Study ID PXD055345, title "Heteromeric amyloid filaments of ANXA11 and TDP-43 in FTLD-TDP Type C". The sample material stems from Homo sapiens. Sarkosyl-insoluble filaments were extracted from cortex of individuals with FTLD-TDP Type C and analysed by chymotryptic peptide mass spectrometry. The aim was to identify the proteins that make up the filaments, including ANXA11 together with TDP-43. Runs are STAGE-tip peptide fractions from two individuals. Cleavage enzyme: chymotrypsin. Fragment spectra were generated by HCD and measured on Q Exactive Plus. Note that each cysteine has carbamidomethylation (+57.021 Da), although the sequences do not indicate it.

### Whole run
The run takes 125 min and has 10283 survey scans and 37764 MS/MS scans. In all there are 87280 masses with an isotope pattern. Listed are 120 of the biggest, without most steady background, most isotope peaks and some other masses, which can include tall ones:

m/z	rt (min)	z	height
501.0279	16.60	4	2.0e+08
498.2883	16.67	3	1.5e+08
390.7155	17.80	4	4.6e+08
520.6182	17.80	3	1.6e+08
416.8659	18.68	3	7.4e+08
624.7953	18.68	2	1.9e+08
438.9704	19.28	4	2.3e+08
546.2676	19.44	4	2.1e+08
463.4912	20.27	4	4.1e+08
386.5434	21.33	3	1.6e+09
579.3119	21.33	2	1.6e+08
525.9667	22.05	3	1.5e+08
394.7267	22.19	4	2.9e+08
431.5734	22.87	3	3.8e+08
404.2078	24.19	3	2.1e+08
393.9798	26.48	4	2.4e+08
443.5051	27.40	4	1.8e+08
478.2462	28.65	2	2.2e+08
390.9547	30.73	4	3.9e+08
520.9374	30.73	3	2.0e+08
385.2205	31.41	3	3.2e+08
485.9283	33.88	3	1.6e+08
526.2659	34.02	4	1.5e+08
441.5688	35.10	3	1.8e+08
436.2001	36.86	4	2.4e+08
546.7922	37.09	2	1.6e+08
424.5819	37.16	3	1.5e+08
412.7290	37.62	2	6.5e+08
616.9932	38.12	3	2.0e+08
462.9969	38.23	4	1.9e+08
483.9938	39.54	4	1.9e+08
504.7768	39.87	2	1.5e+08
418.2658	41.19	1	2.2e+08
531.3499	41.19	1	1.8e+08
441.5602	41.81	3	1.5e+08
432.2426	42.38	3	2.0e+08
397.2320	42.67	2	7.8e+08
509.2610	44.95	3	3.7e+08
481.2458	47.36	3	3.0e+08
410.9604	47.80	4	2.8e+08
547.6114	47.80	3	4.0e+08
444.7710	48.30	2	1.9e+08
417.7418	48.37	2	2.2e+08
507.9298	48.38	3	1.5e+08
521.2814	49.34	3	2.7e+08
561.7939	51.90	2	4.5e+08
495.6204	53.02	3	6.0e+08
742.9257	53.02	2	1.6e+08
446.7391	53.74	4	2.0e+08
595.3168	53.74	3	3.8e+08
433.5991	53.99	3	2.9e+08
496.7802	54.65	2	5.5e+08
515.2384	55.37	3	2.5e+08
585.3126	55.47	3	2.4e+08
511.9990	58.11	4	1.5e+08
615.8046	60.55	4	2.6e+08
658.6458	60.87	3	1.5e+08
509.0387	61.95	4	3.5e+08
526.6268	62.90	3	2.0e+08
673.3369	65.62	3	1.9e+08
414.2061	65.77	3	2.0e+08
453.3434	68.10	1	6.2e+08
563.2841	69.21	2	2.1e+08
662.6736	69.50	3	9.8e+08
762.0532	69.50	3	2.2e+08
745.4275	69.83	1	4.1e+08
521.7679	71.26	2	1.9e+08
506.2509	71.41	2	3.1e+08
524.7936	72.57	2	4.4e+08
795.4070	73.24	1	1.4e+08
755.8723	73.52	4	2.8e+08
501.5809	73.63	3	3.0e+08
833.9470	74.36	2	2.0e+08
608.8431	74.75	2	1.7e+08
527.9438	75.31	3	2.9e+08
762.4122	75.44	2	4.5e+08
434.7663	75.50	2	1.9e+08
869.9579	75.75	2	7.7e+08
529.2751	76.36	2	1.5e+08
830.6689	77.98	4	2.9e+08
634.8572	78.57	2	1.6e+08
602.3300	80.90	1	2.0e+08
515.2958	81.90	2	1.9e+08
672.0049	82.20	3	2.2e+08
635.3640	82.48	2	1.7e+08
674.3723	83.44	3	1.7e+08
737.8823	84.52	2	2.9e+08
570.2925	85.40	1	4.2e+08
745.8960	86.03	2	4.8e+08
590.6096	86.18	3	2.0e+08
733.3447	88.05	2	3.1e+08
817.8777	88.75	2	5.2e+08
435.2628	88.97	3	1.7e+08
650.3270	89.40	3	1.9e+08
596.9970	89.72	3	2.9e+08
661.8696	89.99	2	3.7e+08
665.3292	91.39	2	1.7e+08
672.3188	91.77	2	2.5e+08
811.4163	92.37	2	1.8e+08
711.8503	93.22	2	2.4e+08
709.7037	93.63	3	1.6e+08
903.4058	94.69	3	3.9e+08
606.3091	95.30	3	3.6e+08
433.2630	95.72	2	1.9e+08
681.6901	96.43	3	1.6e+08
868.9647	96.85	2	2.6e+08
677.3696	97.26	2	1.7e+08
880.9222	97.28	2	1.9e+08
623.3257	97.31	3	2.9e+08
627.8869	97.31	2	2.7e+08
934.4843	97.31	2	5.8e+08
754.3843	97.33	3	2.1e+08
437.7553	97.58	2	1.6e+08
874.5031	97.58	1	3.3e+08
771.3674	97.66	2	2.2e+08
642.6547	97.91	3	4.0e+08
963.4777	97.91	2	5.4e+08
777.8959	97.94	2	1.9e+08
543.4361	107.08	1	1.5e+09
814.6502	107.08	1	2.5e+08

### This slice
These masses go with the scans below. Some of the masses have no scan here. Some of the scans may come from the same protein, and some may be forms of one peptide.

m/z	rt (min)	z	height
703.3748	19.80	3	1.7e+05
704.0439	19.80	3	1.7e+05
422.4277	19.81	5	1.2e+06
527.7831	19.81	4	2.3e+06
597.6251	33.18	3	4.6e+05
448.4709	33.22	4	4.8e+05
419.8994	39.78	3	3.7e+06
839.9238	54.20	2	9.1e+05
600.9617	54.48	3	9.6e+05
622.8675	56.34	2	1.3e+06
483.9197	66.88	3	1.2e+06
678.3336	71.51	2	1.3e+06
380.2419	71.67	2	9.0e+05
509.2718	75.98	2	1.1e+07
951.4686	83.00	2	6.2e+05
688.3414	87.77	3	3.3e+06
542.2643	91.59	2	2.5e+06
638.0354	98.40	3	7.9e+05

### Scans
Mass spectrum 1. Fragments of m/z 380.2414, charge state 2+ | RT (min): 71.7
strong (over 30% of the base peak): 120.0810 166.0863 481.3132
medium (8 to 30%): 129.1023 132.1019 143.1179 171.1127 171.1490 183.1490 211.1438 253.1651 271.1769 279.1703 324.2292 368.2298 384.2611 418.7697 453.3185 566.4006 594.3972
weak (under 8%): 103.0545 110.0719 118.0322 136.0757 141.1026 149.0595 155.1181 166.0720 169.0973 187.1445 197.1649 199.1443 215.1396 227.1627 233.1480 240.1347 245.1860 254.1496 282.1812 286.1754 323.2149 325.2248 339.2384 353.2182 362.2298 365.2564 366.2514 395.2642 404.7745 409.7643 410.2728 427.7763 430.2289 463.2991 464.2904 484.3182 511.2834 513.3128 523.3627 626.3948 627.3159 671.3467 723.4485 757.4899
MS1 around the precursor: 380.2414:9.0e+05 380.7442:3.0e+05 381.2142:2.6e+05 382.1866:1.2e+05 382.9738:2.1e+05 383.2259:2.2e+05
Peak identities: 166.0863 y1 +F | 279.1703 y2 +L | 271.1769 b3 +KAA | 368.2298 b4 +P | 481.3132 b5 +I | 594.3972 b6 +L | 253.1651 b3-H2O | 254.1496 b3-NH3 | 463.2991 b5-H2O | 464.2904 b5-NH3 | 453.3185 a5 | 566.4006 a6 | 141.1026 internal-AP-CO | 169.0973 internal-AP | 183.1490 internal-PI-CO | 211.1438 internal-PI | 240.1347 internal-AAP | 282.1812 internal-API | 324.2292 internal-PIL | 353.2182 internal-AAPI | 395.2642 internal-APIL | 120.0810 imm. F
Sequence: KAAPILF [75%]

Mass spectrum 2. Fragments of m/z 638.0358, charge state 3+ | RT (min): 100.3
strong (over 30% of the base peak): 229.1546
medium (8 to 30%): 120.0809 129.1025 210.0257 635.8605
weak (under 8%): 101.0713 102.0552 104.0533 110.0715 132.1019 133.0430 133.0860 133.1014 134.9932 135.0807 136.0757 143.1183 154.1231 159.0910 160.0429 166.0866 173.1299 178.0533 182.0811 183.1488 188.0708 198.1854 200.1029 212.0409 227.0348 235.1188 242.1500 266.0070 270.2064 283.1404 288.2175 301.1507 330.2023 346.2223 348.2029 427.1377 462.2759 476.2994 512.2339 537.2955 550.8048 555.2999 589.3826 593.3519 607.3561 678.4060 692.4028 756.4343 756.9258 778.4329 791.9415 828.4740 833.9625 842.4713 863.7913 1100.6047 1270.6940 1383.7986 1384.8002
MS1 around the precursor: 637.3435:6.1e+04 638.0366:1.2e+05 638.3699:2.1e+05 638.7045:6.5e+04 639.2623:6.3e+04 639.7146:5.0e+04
Peak identities: no assignments
Sequence: no reliable match

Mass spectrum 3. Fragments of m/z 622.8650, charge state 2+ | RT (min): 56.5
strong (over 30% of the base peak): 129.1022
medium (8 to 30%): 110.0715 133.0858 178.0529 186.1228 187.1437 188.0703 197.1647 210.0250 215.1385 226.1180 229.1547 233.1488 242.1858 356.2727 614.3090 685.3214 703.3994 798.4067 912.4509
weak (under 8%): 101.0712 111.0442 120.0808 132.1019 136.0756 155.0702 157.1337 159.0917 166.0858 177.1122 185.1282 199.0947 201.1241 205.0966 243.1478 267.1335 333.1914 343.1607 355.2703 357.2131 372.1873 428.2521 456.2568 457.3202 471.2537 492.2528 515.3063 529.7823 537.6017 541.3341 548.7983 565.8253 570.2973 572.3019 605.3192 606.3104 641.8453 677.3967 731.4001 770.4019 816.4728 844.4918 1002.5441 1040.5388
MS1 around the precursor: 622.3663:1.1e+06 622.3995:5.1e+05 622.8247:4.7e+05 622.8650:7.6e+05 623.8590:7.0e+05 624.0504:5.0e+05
Peak identities: 132.1019 y1 +L | 233.1488 y2 +T | 703.3994 y7 | 816.4728 y8 +I | 1002.5441 y10 +DA | 565.8253 y11++ +K | 242.1858 b2 +LK | 357.2131 b3 +D | 428.2521 b4 +A | 541.3341 b5 +I | 215.1385 y2-H2O
Sequence: LKDAIGEGKVTL via the M+1 peak [90%]
From: Myelin-oligodendrocyte glycoprotein (MOG, Q16653)

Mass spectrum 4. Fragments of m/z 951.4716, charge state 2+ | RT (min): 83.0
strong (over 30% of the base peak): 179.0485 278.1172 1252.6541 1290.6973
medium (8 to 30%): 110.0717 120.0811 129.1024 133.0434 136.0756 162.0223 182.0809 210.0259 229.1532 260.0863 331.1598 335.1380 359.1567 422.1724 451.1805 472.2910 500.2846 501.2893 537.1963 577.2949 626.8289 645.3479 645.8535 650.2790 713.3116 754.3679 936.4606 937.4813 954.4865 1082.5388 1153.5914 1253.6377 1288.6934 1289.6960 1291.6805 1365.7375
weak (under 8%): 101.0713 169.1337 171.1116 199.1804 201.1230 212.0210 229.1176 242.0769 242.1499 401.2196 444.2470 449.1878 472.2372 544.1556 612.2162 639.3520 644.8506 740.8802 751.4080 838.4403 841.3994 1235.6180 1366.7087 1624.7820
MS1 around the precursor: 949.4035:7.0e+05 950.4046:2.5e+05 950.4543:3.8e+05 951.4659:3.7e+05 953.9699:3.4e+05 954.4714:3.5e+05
Peak identities: 179.0485 y1 +C | 278.1172 y2 +V | 335.1380 y3 +G | 422.1724 y4 +S | 537.1963 y5 +D | 650.2790 y6 +I | 201.1230 b2 +LS | 713.3116 b7 | 841.3994 b8 +K | 954.4865 b9 +I | 1082.5388 b10 +Q | 1153.5914 b11 +A | 577.2949 b11++ | 1252.6541 b12 +V | 626.8289 b12++ | 1365.7375 b13 +I | 740.8802 b14++ +D | 1235.6180 b12-NH3 | 171.1116 internal-AV | 229.1176 internal-ID | 242.0769 internal-SDG-H2O | 242.1499 internal-IQ | 260.0863 internal-SDG | 359.1567 internal-DSGV | 101.0713 imm. Q | 133.0434 imm. C(cam)
Sequence: LSDGPNEKIQAVIDSGVC [99%]
From: Importin subunit alpha-7 (KPNA6, O60684)

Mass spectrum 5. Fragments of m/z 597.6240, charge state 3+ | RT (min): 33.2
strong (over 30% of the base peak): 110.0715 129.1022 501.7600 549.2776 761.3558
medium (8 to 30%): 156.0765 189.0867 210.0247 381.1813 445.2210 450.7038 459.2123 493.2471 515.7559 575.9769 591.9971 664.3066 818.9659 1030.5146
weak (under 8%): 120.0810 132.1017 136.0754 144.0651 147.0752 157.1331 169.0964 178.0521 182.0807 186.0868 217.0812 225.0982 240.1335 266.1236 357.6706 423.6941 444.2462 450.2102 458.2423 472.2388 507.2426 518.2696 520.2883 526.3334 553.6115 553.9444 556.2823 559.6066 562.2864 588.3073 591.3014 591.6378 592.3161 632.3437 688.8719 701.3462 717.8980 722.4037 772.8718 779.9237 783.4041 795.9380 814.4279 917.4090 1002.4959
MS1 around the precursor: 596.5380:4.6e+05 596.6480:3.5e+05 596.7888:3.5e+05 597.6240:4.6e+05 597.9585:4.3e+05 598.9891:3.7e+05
Peak identities: 182.0807 y1 +Y | 549.2776 y5 | 664.3066 y6 +D | 761.3558 y7 +P | 381.1813 y7++ | 217.0812 b2 +DT | 423.6941 b7++ | 917.4090 b8 +A | 459.2123 b8++ | 1030.5146 b9 +I | 515.7559 b9++ | 357.6706 b6-H2O++ | 450.2102 b8-H2O++ | 450.7038 b8-NH3++ | 507.2426 b9-NH3++ | 189.0867 a2 | 186.0868 internal-AN | 136.0754 imm. Y
Sequence: DTCRKANAIPDGPRGY [90%]
From: Tyrosine--tRNA ligase, mitochondrial (YARS2, Q9Y2Z4)

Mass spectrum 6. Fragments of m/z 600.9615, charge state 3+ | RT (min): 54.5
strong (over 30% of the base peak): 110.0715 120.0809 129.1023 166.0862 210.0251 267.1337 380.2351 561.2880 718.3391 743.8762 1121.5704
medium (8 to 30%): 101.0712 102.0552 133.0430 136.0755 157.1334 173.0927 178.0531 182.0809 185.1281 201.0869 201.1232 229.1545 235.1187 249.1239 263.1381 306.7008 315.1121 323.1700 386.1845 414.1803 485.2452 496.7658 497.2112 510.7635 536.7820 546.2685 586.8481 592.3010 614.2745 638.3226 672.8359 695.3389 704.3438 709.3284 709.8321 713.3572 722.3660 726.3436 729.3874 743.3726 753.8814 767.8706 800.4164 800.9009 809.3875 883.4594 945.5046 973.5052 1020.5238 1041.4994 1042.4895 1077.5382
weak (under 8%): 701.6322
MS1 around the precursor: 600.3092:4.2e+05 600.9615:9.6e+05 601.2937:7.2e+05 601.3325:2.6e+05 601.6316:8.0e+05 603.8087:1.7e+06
Peak identities: 166.0862 y1 +F | 267.1337 y2 +T | 185.1281 b2 +AL | 729.3874 b7 | 883.4594 b9 +PG | 1020.5238 b10 +H | 510.7635 b10++ | 1121.5704 b11 +T | 561.2880 b11++ | 638.3226 b13++ +PG | 718.3391 b14++ +C | 767.8706 b15++ +V | 249.1239 y2-H2O | 709.3284 b14-H2O++ | 709.8321 b14-NH3++ | 809.3875 b16-H2O++ | 157.1334 a2 | 201.1232 internal-VT | 315.1121 internal-PGC | 414.1803 internal-PGCV | 102.0552 imm. E | 110.0715 imm. H | 120.0809 imm. F | 133.0430 imm. C(cam)
Sequence: ALETRASPGHTPGCVTF [99%]
From: Persulfide dioxygenase ETHE1, mitochondrial (ETHE1, O95571)

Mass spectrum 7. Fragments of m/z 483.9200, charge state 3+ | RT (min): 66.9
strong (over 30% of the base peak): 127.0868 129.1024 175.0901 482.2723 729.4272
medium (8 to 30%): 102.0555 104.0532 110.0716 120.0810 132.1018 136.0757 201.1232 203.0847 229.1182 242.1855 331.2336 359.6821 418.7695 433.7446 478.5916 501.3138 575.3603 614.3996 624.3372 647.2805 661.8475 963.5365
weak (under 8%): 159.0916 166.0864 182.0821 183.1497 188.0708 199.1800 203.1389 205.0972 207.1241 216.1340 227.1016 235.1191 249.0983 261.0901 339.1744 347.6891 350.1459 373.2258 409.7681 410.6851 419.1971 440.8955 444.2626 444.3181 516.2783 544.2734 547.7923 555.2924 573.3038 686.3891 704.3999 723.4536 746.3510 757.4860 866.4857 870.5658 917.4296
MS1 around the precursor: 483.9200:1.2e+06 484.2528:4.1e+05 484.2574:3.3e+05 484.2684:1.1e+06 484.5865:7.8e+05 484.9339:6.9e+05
Peak identities: 132.1018 y1 +L | 203.1389 y2 +A | 331.2336 y3 +K | 444.3181 y4 +I | 575.3603 y5 +M | 704.3999 y6 +E | 624.3372 y11++ | 203.0847 b2 +AM | 647.2805 b6 | 746.3510 b7 +V | 686.3891 y6-H2O | 175.0901 a2 | 373.2258 internal-MIK | 444.2626 internal-MIKA | 102.0555 imm. E | 104.0532 imm. M
Sequence: AMSKDNVEMIKAL [99%]
From: 85/88 kDa calcium-independent phospholipase A2 (PLA2G6, O60733)
Probably mixed in: KDLMPHDLARAAL, 3+, precursor 484.27. Ions: 501.3138 y5 | 614.3996 y6 | 729.4272 y7 | 866.4857 y8 | 963.5365 y9

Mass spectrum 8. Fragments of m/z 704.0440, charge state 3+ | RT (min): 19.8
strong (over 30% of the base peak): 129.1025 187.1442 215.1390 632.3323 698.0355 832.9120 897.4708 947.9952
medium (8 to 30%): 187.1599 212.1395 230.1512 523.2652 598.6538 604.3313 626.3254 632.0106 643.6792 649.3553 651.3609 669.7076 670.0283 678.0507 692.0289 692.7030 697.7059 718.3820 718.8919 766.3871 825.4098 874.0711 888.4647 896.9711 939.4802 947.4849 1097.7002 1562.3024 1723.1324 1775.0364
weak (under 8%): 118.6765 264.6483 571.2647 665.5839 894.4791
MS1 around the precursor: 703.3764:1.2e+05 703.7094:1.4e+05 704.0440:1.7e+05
Peak identities: 523.2652 y4 | 651.3609 y5 +K | 766.3871 y6 +D | 894.4791 y7 +K | 604.3313 y10++ +KAN | 718.3820 y12++ +LD | 832.9120 y14++ +ND | 896.9711 y15++ +K | 947.4849 y16++ +T | 215.1390 b2 +TL | 888.4647 y15-NH3++ | 187.1442 a2 | 697.7059 precursor-NH3+++ | 698.0355 precursor-NH3+++ M+1 | 897.4708 y15++ M+1
Sequence: TLTKNDLDKANKDKANRY via the M+2 peak [99%]
From: Phosphatidylinositol 3,4,5-trisphosphate 3-phosphatase and dual-specificity protein phosphatase PTEN (PTEN, P60484)

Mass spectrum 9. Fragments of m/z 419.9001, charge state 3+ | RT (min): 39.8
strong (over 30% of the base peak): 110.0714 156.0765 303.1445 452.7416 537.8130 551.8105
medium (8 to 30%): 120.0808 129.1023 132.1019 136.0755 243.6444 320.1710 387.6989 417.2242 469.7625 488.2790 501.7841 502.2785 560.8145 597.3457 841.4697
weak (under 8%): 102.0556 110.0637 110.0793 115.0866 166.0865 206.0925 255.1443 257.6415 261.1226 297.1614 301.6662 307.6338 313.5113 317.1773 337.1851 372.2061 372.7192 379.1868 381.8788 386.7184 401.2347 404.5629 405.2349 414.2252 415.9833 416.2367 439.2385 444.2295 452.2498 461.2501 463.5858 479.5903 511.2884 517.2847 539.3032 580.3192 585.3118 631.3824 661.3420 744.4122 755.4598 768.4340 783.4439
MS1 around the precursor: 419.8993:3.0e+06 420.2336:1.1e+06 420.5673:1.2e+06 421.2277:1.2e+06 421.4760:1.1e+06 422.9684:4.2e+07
Peak identities: 156.0765 y1 +H | 255.1443 y2 +V | 597.3457 y5 +SRV | 744.4122 y6 +F | 841.4697 y7 +P | 469.7625 y8++ +P | 313.5113 y8+++ | 320.1710 b2 +YR | 417.2242 b3 +P | 257.6415 b4++ +P | 661.3420 b5 +F | 452.7416 b7++ +SR | 502.2785 b8++ +V | 551.8105 b9++ +V | 580.3192 y5-NH3 | 461.2501 y8-NH3++ | 539.3032 y9-NH3++ | 303.1445 b2-NH3 | 444.2295 b7-NH3++ | 414.2252 precursor-NH3+++ | 585.3118 internal-PPFSR | 110.0714 imm. H | 120.0808 imm. F | 136.0755 imm. Y
Sequence: YRPPFSRVVH [99%]
From: Myelin-oligodendrocyte glycoprotein (MOG, Q16653)

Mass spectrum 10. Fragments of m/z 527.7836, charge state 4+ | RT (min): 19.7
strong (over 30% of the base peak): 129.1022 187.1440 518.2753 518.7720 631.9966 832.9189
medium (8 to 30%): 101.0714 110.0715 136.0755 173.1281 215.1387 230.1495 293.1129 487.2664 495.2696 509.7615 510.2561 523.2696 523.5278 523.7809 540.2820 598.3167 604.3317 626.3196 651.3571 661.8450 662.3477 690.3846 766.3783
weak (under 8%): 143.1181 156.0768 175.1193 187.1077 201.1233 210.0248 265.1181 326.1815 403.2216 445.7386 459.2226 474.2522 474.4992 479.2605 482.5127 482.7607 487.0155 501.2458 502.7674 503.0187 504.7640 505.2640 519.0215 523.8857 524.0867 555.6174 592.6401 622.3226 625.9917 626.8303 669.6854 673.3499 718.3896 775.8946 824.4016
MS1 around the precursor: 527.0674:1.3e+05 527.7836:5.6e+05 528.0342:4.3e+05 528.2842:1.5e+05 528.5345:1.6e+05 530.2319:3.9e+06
Peak identities: 523.2696 y4 | 651.3571 y5 +K | 326.1815 y5++ | 766.3783 y6 +D | 504.7640 y8++ +NK | 540.2820 y9++ +A | 604.3317 y10++ +K | 403.2216 y10+++ | 661.8450 y11++ +D | 718.3896 y12++ +L | 479.2605 y12+++ | 775.8946 y13++ +D | 832.9189 y14++ +N | 555.6174 y14+++ | 598.3167 y15+++ +K | 631.9966 y16+++ +T | 474.2522 y16++++ | 669.6854 y17+++ +L | 215.1387 b2 +TL | 673.3499 b6 | 824.4016 y14-NH3++ | 187.1440 a2 | 523.5278 precursor-NH3++++ | 230.1495 internal-TK | 459.2226 internal-TKND | 136.0755 imm. Y | 474.4992 y16++++ M+1 | 505.2640 y8++ M+1 | 523.7809 precursor-NH3++++ M+1 | 662.3477 y11++ M+1
Sequence: TLTKNDLDKANKDKANRY [99%]
From: Phosphatidylinositol 3,4,5-trisphosphate 3-phosphatase and dual-specificity protein phosphatase PTEN (PTEN, P60484)

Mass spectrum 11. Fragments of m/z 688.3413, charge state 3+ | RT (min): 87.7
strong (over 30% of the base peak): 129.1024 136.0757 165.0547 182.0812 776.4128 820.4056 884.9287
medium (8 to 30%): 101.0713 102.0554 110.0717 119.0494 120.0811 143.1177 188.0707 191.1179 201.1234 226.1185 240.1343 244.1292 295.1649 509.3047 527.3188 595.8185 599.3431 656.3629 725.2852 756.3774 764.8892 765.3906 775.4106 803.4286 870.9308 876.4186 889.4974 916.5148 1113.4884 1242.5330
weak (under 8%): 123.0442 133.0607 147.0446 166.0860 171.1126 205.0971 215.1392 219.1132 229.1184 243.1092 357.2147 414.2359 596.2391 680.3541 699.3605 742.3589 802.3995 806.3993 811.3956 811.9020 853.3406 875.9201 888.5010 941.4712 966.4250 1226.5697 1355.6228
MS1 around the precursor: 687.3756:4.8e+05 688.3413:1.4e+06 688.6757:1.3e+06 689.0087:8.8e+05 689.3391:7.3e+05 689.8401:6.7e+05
Peak identities: 182.0812 y1 +Y | 295.1649 y2 +I | 171.1126 b2 +GL | 414.2359 b4 +DK | 527.3188 b5 +I | 656.3629 b6 +E | 803.4286 b7 +F | 916.5148 b8 +L | 699.3605 b12++ | 756.3774 b13++ +N | 820.4056 b14++ +Q | 884.9287 b15++ +E | 941.4712 b16++ +I | 509.3047 b5-H2O | 811.3956 b14-H2O++ | 811.9020 b14-NH3++ | 875.9201 b15-H2O++ | 876.4186 b15-NH3++ | 143.1177 a2 | 201.1234 internal-LD-CO | 229.1184 internal-LD | 243.1092 internal-NQ | 244.1292 internal-DK | 357.2147 internal-LDK | 101.0713 imm. Q | 102.0554 imm. E | 110.0717 imm. H | 120.0811 imm. F | 136.0757 imm. Y
Sequence: GLDKIEFLQSHENQEIY [99%]
From: Importin subunit alpha-7 (KPNA6, O60684) (or a close relative)

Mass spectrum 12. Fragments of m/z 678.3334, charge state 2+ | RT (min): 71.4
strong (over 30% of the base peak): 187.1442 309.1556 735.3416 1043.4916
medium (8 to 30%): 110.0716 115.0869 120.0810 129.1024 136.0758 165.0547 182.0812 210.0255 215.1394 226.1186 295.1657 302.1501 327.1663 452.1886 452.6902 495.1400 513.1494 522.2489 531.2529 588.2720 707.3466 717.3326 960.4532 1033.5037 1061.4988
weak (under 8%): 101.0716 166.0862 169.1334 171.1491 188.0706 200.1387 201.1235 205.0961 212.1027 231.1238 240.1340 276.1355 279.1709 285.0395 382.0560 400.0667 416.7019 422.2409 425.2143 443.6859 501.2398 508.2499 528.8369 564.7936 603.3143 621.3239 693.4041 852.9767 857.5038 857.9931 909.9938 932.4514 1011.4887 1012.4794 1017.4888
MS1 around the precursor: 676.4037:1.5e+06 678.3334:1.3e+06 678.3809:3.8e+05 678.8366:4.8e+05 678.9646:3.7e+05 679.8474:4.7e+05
Peak identities: 182.0812 y1 +Y | 295.1657 y2 +I | 621.3239 y5 +PQT | 501.2398 b5 | 588.2720 b6 +S | 735.3416 b7 +F | 416.7019 b8++ +P | 960.4532 b9 +Q | 1061.4988 b10 +T | 531.2529 b10++ | 603.3143 y5-H2O | 717.3326 b7-H2O | 1043.4916 b10-H2O | 522.2489 b10-H2O++ | 707.3466 a7 | 932.4514 a9 | 1033.5037 a10 | 309.1556 internal-PQT-H2O | 327.1663 internal-PQT | 101.0716 imm. Q | 120.0810 imm. F | 136.0758 imm. Y
Sequence: DRGTASFPQTIY [99%]
From: Tyrosine--tRNA ligase, mitochondrial (YARS2, Q9Y2Z4)

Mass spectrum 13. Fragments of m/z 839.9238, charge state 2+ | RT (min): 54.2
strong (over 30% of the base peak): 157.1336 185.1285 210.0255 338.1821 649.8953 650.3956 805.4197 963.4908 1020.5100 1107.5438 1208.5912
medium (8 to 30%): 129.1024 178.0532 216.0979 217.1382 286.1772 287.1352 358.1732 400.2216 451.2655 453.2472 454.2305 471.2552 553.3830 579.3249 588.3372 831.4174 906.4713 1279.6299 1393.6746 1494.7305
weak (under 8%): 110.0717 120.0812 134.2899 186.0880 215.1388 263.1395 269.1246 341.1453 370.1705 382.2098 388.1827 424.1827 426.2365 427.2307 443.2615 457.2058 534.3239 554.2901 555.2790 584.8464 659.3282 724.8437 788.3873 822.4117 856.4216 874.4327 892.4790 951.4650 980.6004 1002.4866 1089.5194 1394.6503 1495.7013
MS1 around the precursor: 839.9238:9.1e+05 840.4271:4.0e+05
Peak identities: 338.1821 y2 +RY | 451.2655 y3 +I | 579.3249 y4 +Q | 805.4197 y6 +PE | 906.4713 y7 +T | 963.4908 y8 +G | 1020.5100 y9 +G | 1107.5438 y10 +S | 1208.5912 y11 +T | 1279.6299 y12 +A | 1393.6746 y13 +N | 1494.7305 y14 +T | 185.1285 b2 +AI | 286.1772 b3 +T | 400.2216 b4 +N | 471.2552 b5 +A | 659.3282 b7 +TS | 874.4327 b10 +GGT | 788.3873 y6-NH3 | 382.2098 b4-H2O | 453.2472 b5-H2O | 454.2305 b5-NH3 | 554.2901 b6-H2O | 555.2790 b6-NH3 | 856.4216 b10-H2O | 157.1336 a2 | 443.2615 a5 | 831.4174 precursor-NH3++ | 186.0880 internal-NA | 215.1388 internal-IT | 216.0979 internal-TN | 269.1246 internal-TNA-H2O | 287.1352 internal-TNA | 388.1827 internal-TNAT
Sequence: AITNATSGGTPEQIRY [99%]
From: Importin subunit alpha-7 (KPNA6, O60684) (or a close relative)

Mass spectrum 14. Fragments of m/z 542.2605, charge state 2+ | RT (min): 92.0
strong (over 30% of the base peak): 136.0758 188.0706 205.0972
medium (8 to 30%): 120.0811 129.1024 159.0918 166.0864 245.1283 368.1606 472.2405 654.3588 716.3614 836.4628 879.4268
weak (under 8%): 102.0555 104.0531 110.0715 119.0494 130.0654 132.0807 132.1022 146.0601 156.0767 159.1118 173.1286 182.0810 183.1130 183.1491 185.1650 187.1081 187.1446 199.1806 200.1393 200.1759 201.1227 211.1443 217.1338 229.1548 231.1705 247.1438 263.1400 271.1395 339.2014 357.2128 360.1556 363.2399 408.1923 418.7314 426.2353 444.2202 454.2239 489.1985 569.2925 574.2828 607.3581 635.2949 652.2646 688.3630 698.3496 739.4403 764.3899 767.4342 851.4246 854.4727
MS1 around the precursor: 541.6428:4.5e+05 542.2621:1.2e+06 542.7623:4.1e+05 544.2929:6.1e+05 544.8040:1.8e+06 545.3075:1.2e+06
Peak identities: 205.0972 y1 +W | 368.1606 y2 +Y | 357.2128 b3 +KVE | 472.2405 b4 +D | 569.2925 b5 +P | 716.3614 b6 +F | 879.4268 b7 +Y | 211.1443 b2-NH3 | 339.2014 b3-H2O | 698.3496 b6-H2O | 200.1759 a2 | 688.3630 a6 | 851.4246 a7 | 217.1338 internal-PF-CO | 245.1283 internal-PF | 360.1556 internal-DPF | 408.1923 internal-PFY | 489.1985 internal-EDPF | 102.0555 imm. E | 120.0811 imm. F | 136.0758 imm. Y | 159.0918 imm. W
Sequence: KVEDPFYW [99%]
From: Myelin-oligodendrocyte glycoprotein (MOG, Q16653)

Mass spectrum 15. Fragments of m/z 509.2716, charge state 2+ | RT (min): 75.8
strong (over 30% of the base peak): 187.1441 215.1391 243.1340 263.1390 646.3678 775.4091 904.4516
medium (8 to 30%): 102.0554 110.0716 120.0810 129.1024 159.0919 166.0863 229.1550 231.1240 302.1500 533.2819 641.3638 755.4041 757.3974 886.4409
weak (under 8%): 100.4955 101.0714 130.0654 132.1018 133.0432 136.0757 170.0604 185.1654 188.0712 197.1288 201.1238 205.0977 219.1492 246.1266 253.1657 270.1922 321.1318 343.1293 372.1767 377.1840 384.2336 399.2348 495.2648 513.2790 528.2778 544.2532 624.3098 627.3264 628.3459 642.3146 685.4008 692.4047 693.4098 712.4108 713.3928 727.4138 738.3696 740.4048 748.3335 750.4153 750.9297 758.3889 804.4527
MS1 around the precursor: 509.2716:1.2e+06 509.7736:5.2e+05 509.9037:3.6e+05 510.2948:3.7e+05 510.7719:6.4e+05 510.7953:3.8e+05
Peak identities: 166.0863 y1 +F | 263.1390 y2 +P | 377.1840 y3 +N | 533.2819 y4 +R | 646.3678 y5 +L | 775.4091 y6 +E | 904.4516 y7 +E | 243.1340 b2 +LE | 372.1767 b3 +E | 641.3638 b5 +LR | 755.4041 b6 +N | 757.3974 y6-H2O | 758.3889 y6-NH3 | 886.4409 y7-H2O | 215.1391 a2 | 727.4138 a6 | 270.1922 internal-LR | 384.2336 internal-LRN | 399.2348 internal-ELR | 513.2790 internal-ELRN | 528.2778 internal-EELR | 102.0554 imm. E | 120.0810 imm. F
Sequence: LEELRNPF [99%]
From: Myelin-oligodendrocyte glycoprotein (MOG, Q16653)

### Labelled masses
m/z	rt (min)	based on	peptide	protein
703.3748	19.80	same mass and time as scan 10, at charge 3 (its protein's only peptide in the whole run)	TLTKNDLDKANKDKANRY	PTEN (rests on one peptide)
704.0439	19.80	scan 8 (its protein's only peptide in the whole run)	TLTKNDLDKANKDKANRY via the M+2 peak	PTEN (rests on one peptide)
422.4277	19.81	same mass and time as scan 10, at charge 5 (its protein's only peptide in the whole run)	TLTKNDLDKANKDKANRY	PTEN (rests on one peptide)
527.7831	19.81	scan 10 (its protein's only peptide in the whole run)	TLTKNDLDKANKDKANRY	PTEN (rests on one peptide)
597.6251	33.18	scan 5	DTCRKANAIPDGPRGY	YARS2
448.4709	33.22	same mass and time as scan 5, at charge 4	DTCRKANAIPDGPRGY	YARS2
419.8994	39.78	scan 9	YRPPFSRVVH	MOG
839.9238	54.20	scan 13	AITNATSGGTPEQIRY	KPNA6 (or a close relative)
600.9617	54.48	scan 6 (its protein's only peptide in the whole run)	ALETRASPGHTPGCVTF	ETHE1 (rests on one peptide)
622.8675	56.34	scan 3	LKDAIGEGKVTL via the M+1 peak	MOG
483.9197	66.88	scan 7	AMSKDNVEMIKAL	PLA2G6
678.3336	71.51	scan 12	DRGTASFPQTIY	YARS2
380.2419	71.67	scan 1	KAAPILF (uncertain)	-
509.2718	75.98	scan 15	LEELRNPF	MOG
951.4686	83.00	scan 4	LSDGPNEKIQAVIDSGVC	KPNA6
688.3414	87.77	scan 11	GLDKIEFLQSHENQEIY	KPNA6 (or a close relative)
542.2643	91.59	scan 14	KVEDPFYW	MOG
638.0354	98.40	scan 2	unlabelled	-

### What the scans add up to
- Scans 3, 9, 14 and 15: 4 peptides of Myelin-oligodendrocyte glycoprotein (MOG, Q16653). These scans cover residues 69-78, 101-112, 143-150 and 240-247 of its 247 residues.
- Scans 4, 11 and 13: 3 peptides of Importin subunit alpha-7 (KPNA6, O60684). These scans cover residues 279-296, 401-416 and 475-491 of its 536 residues. 2 of the peptides could also come from a close relative.
- Scans 5 and 12: 2 peptides of Tyrosine--tRNA ligase, mitochondrial (YARS2, Q9Y2Z4). These scans cover residues 66-77 and 411-426 of its 477 residues.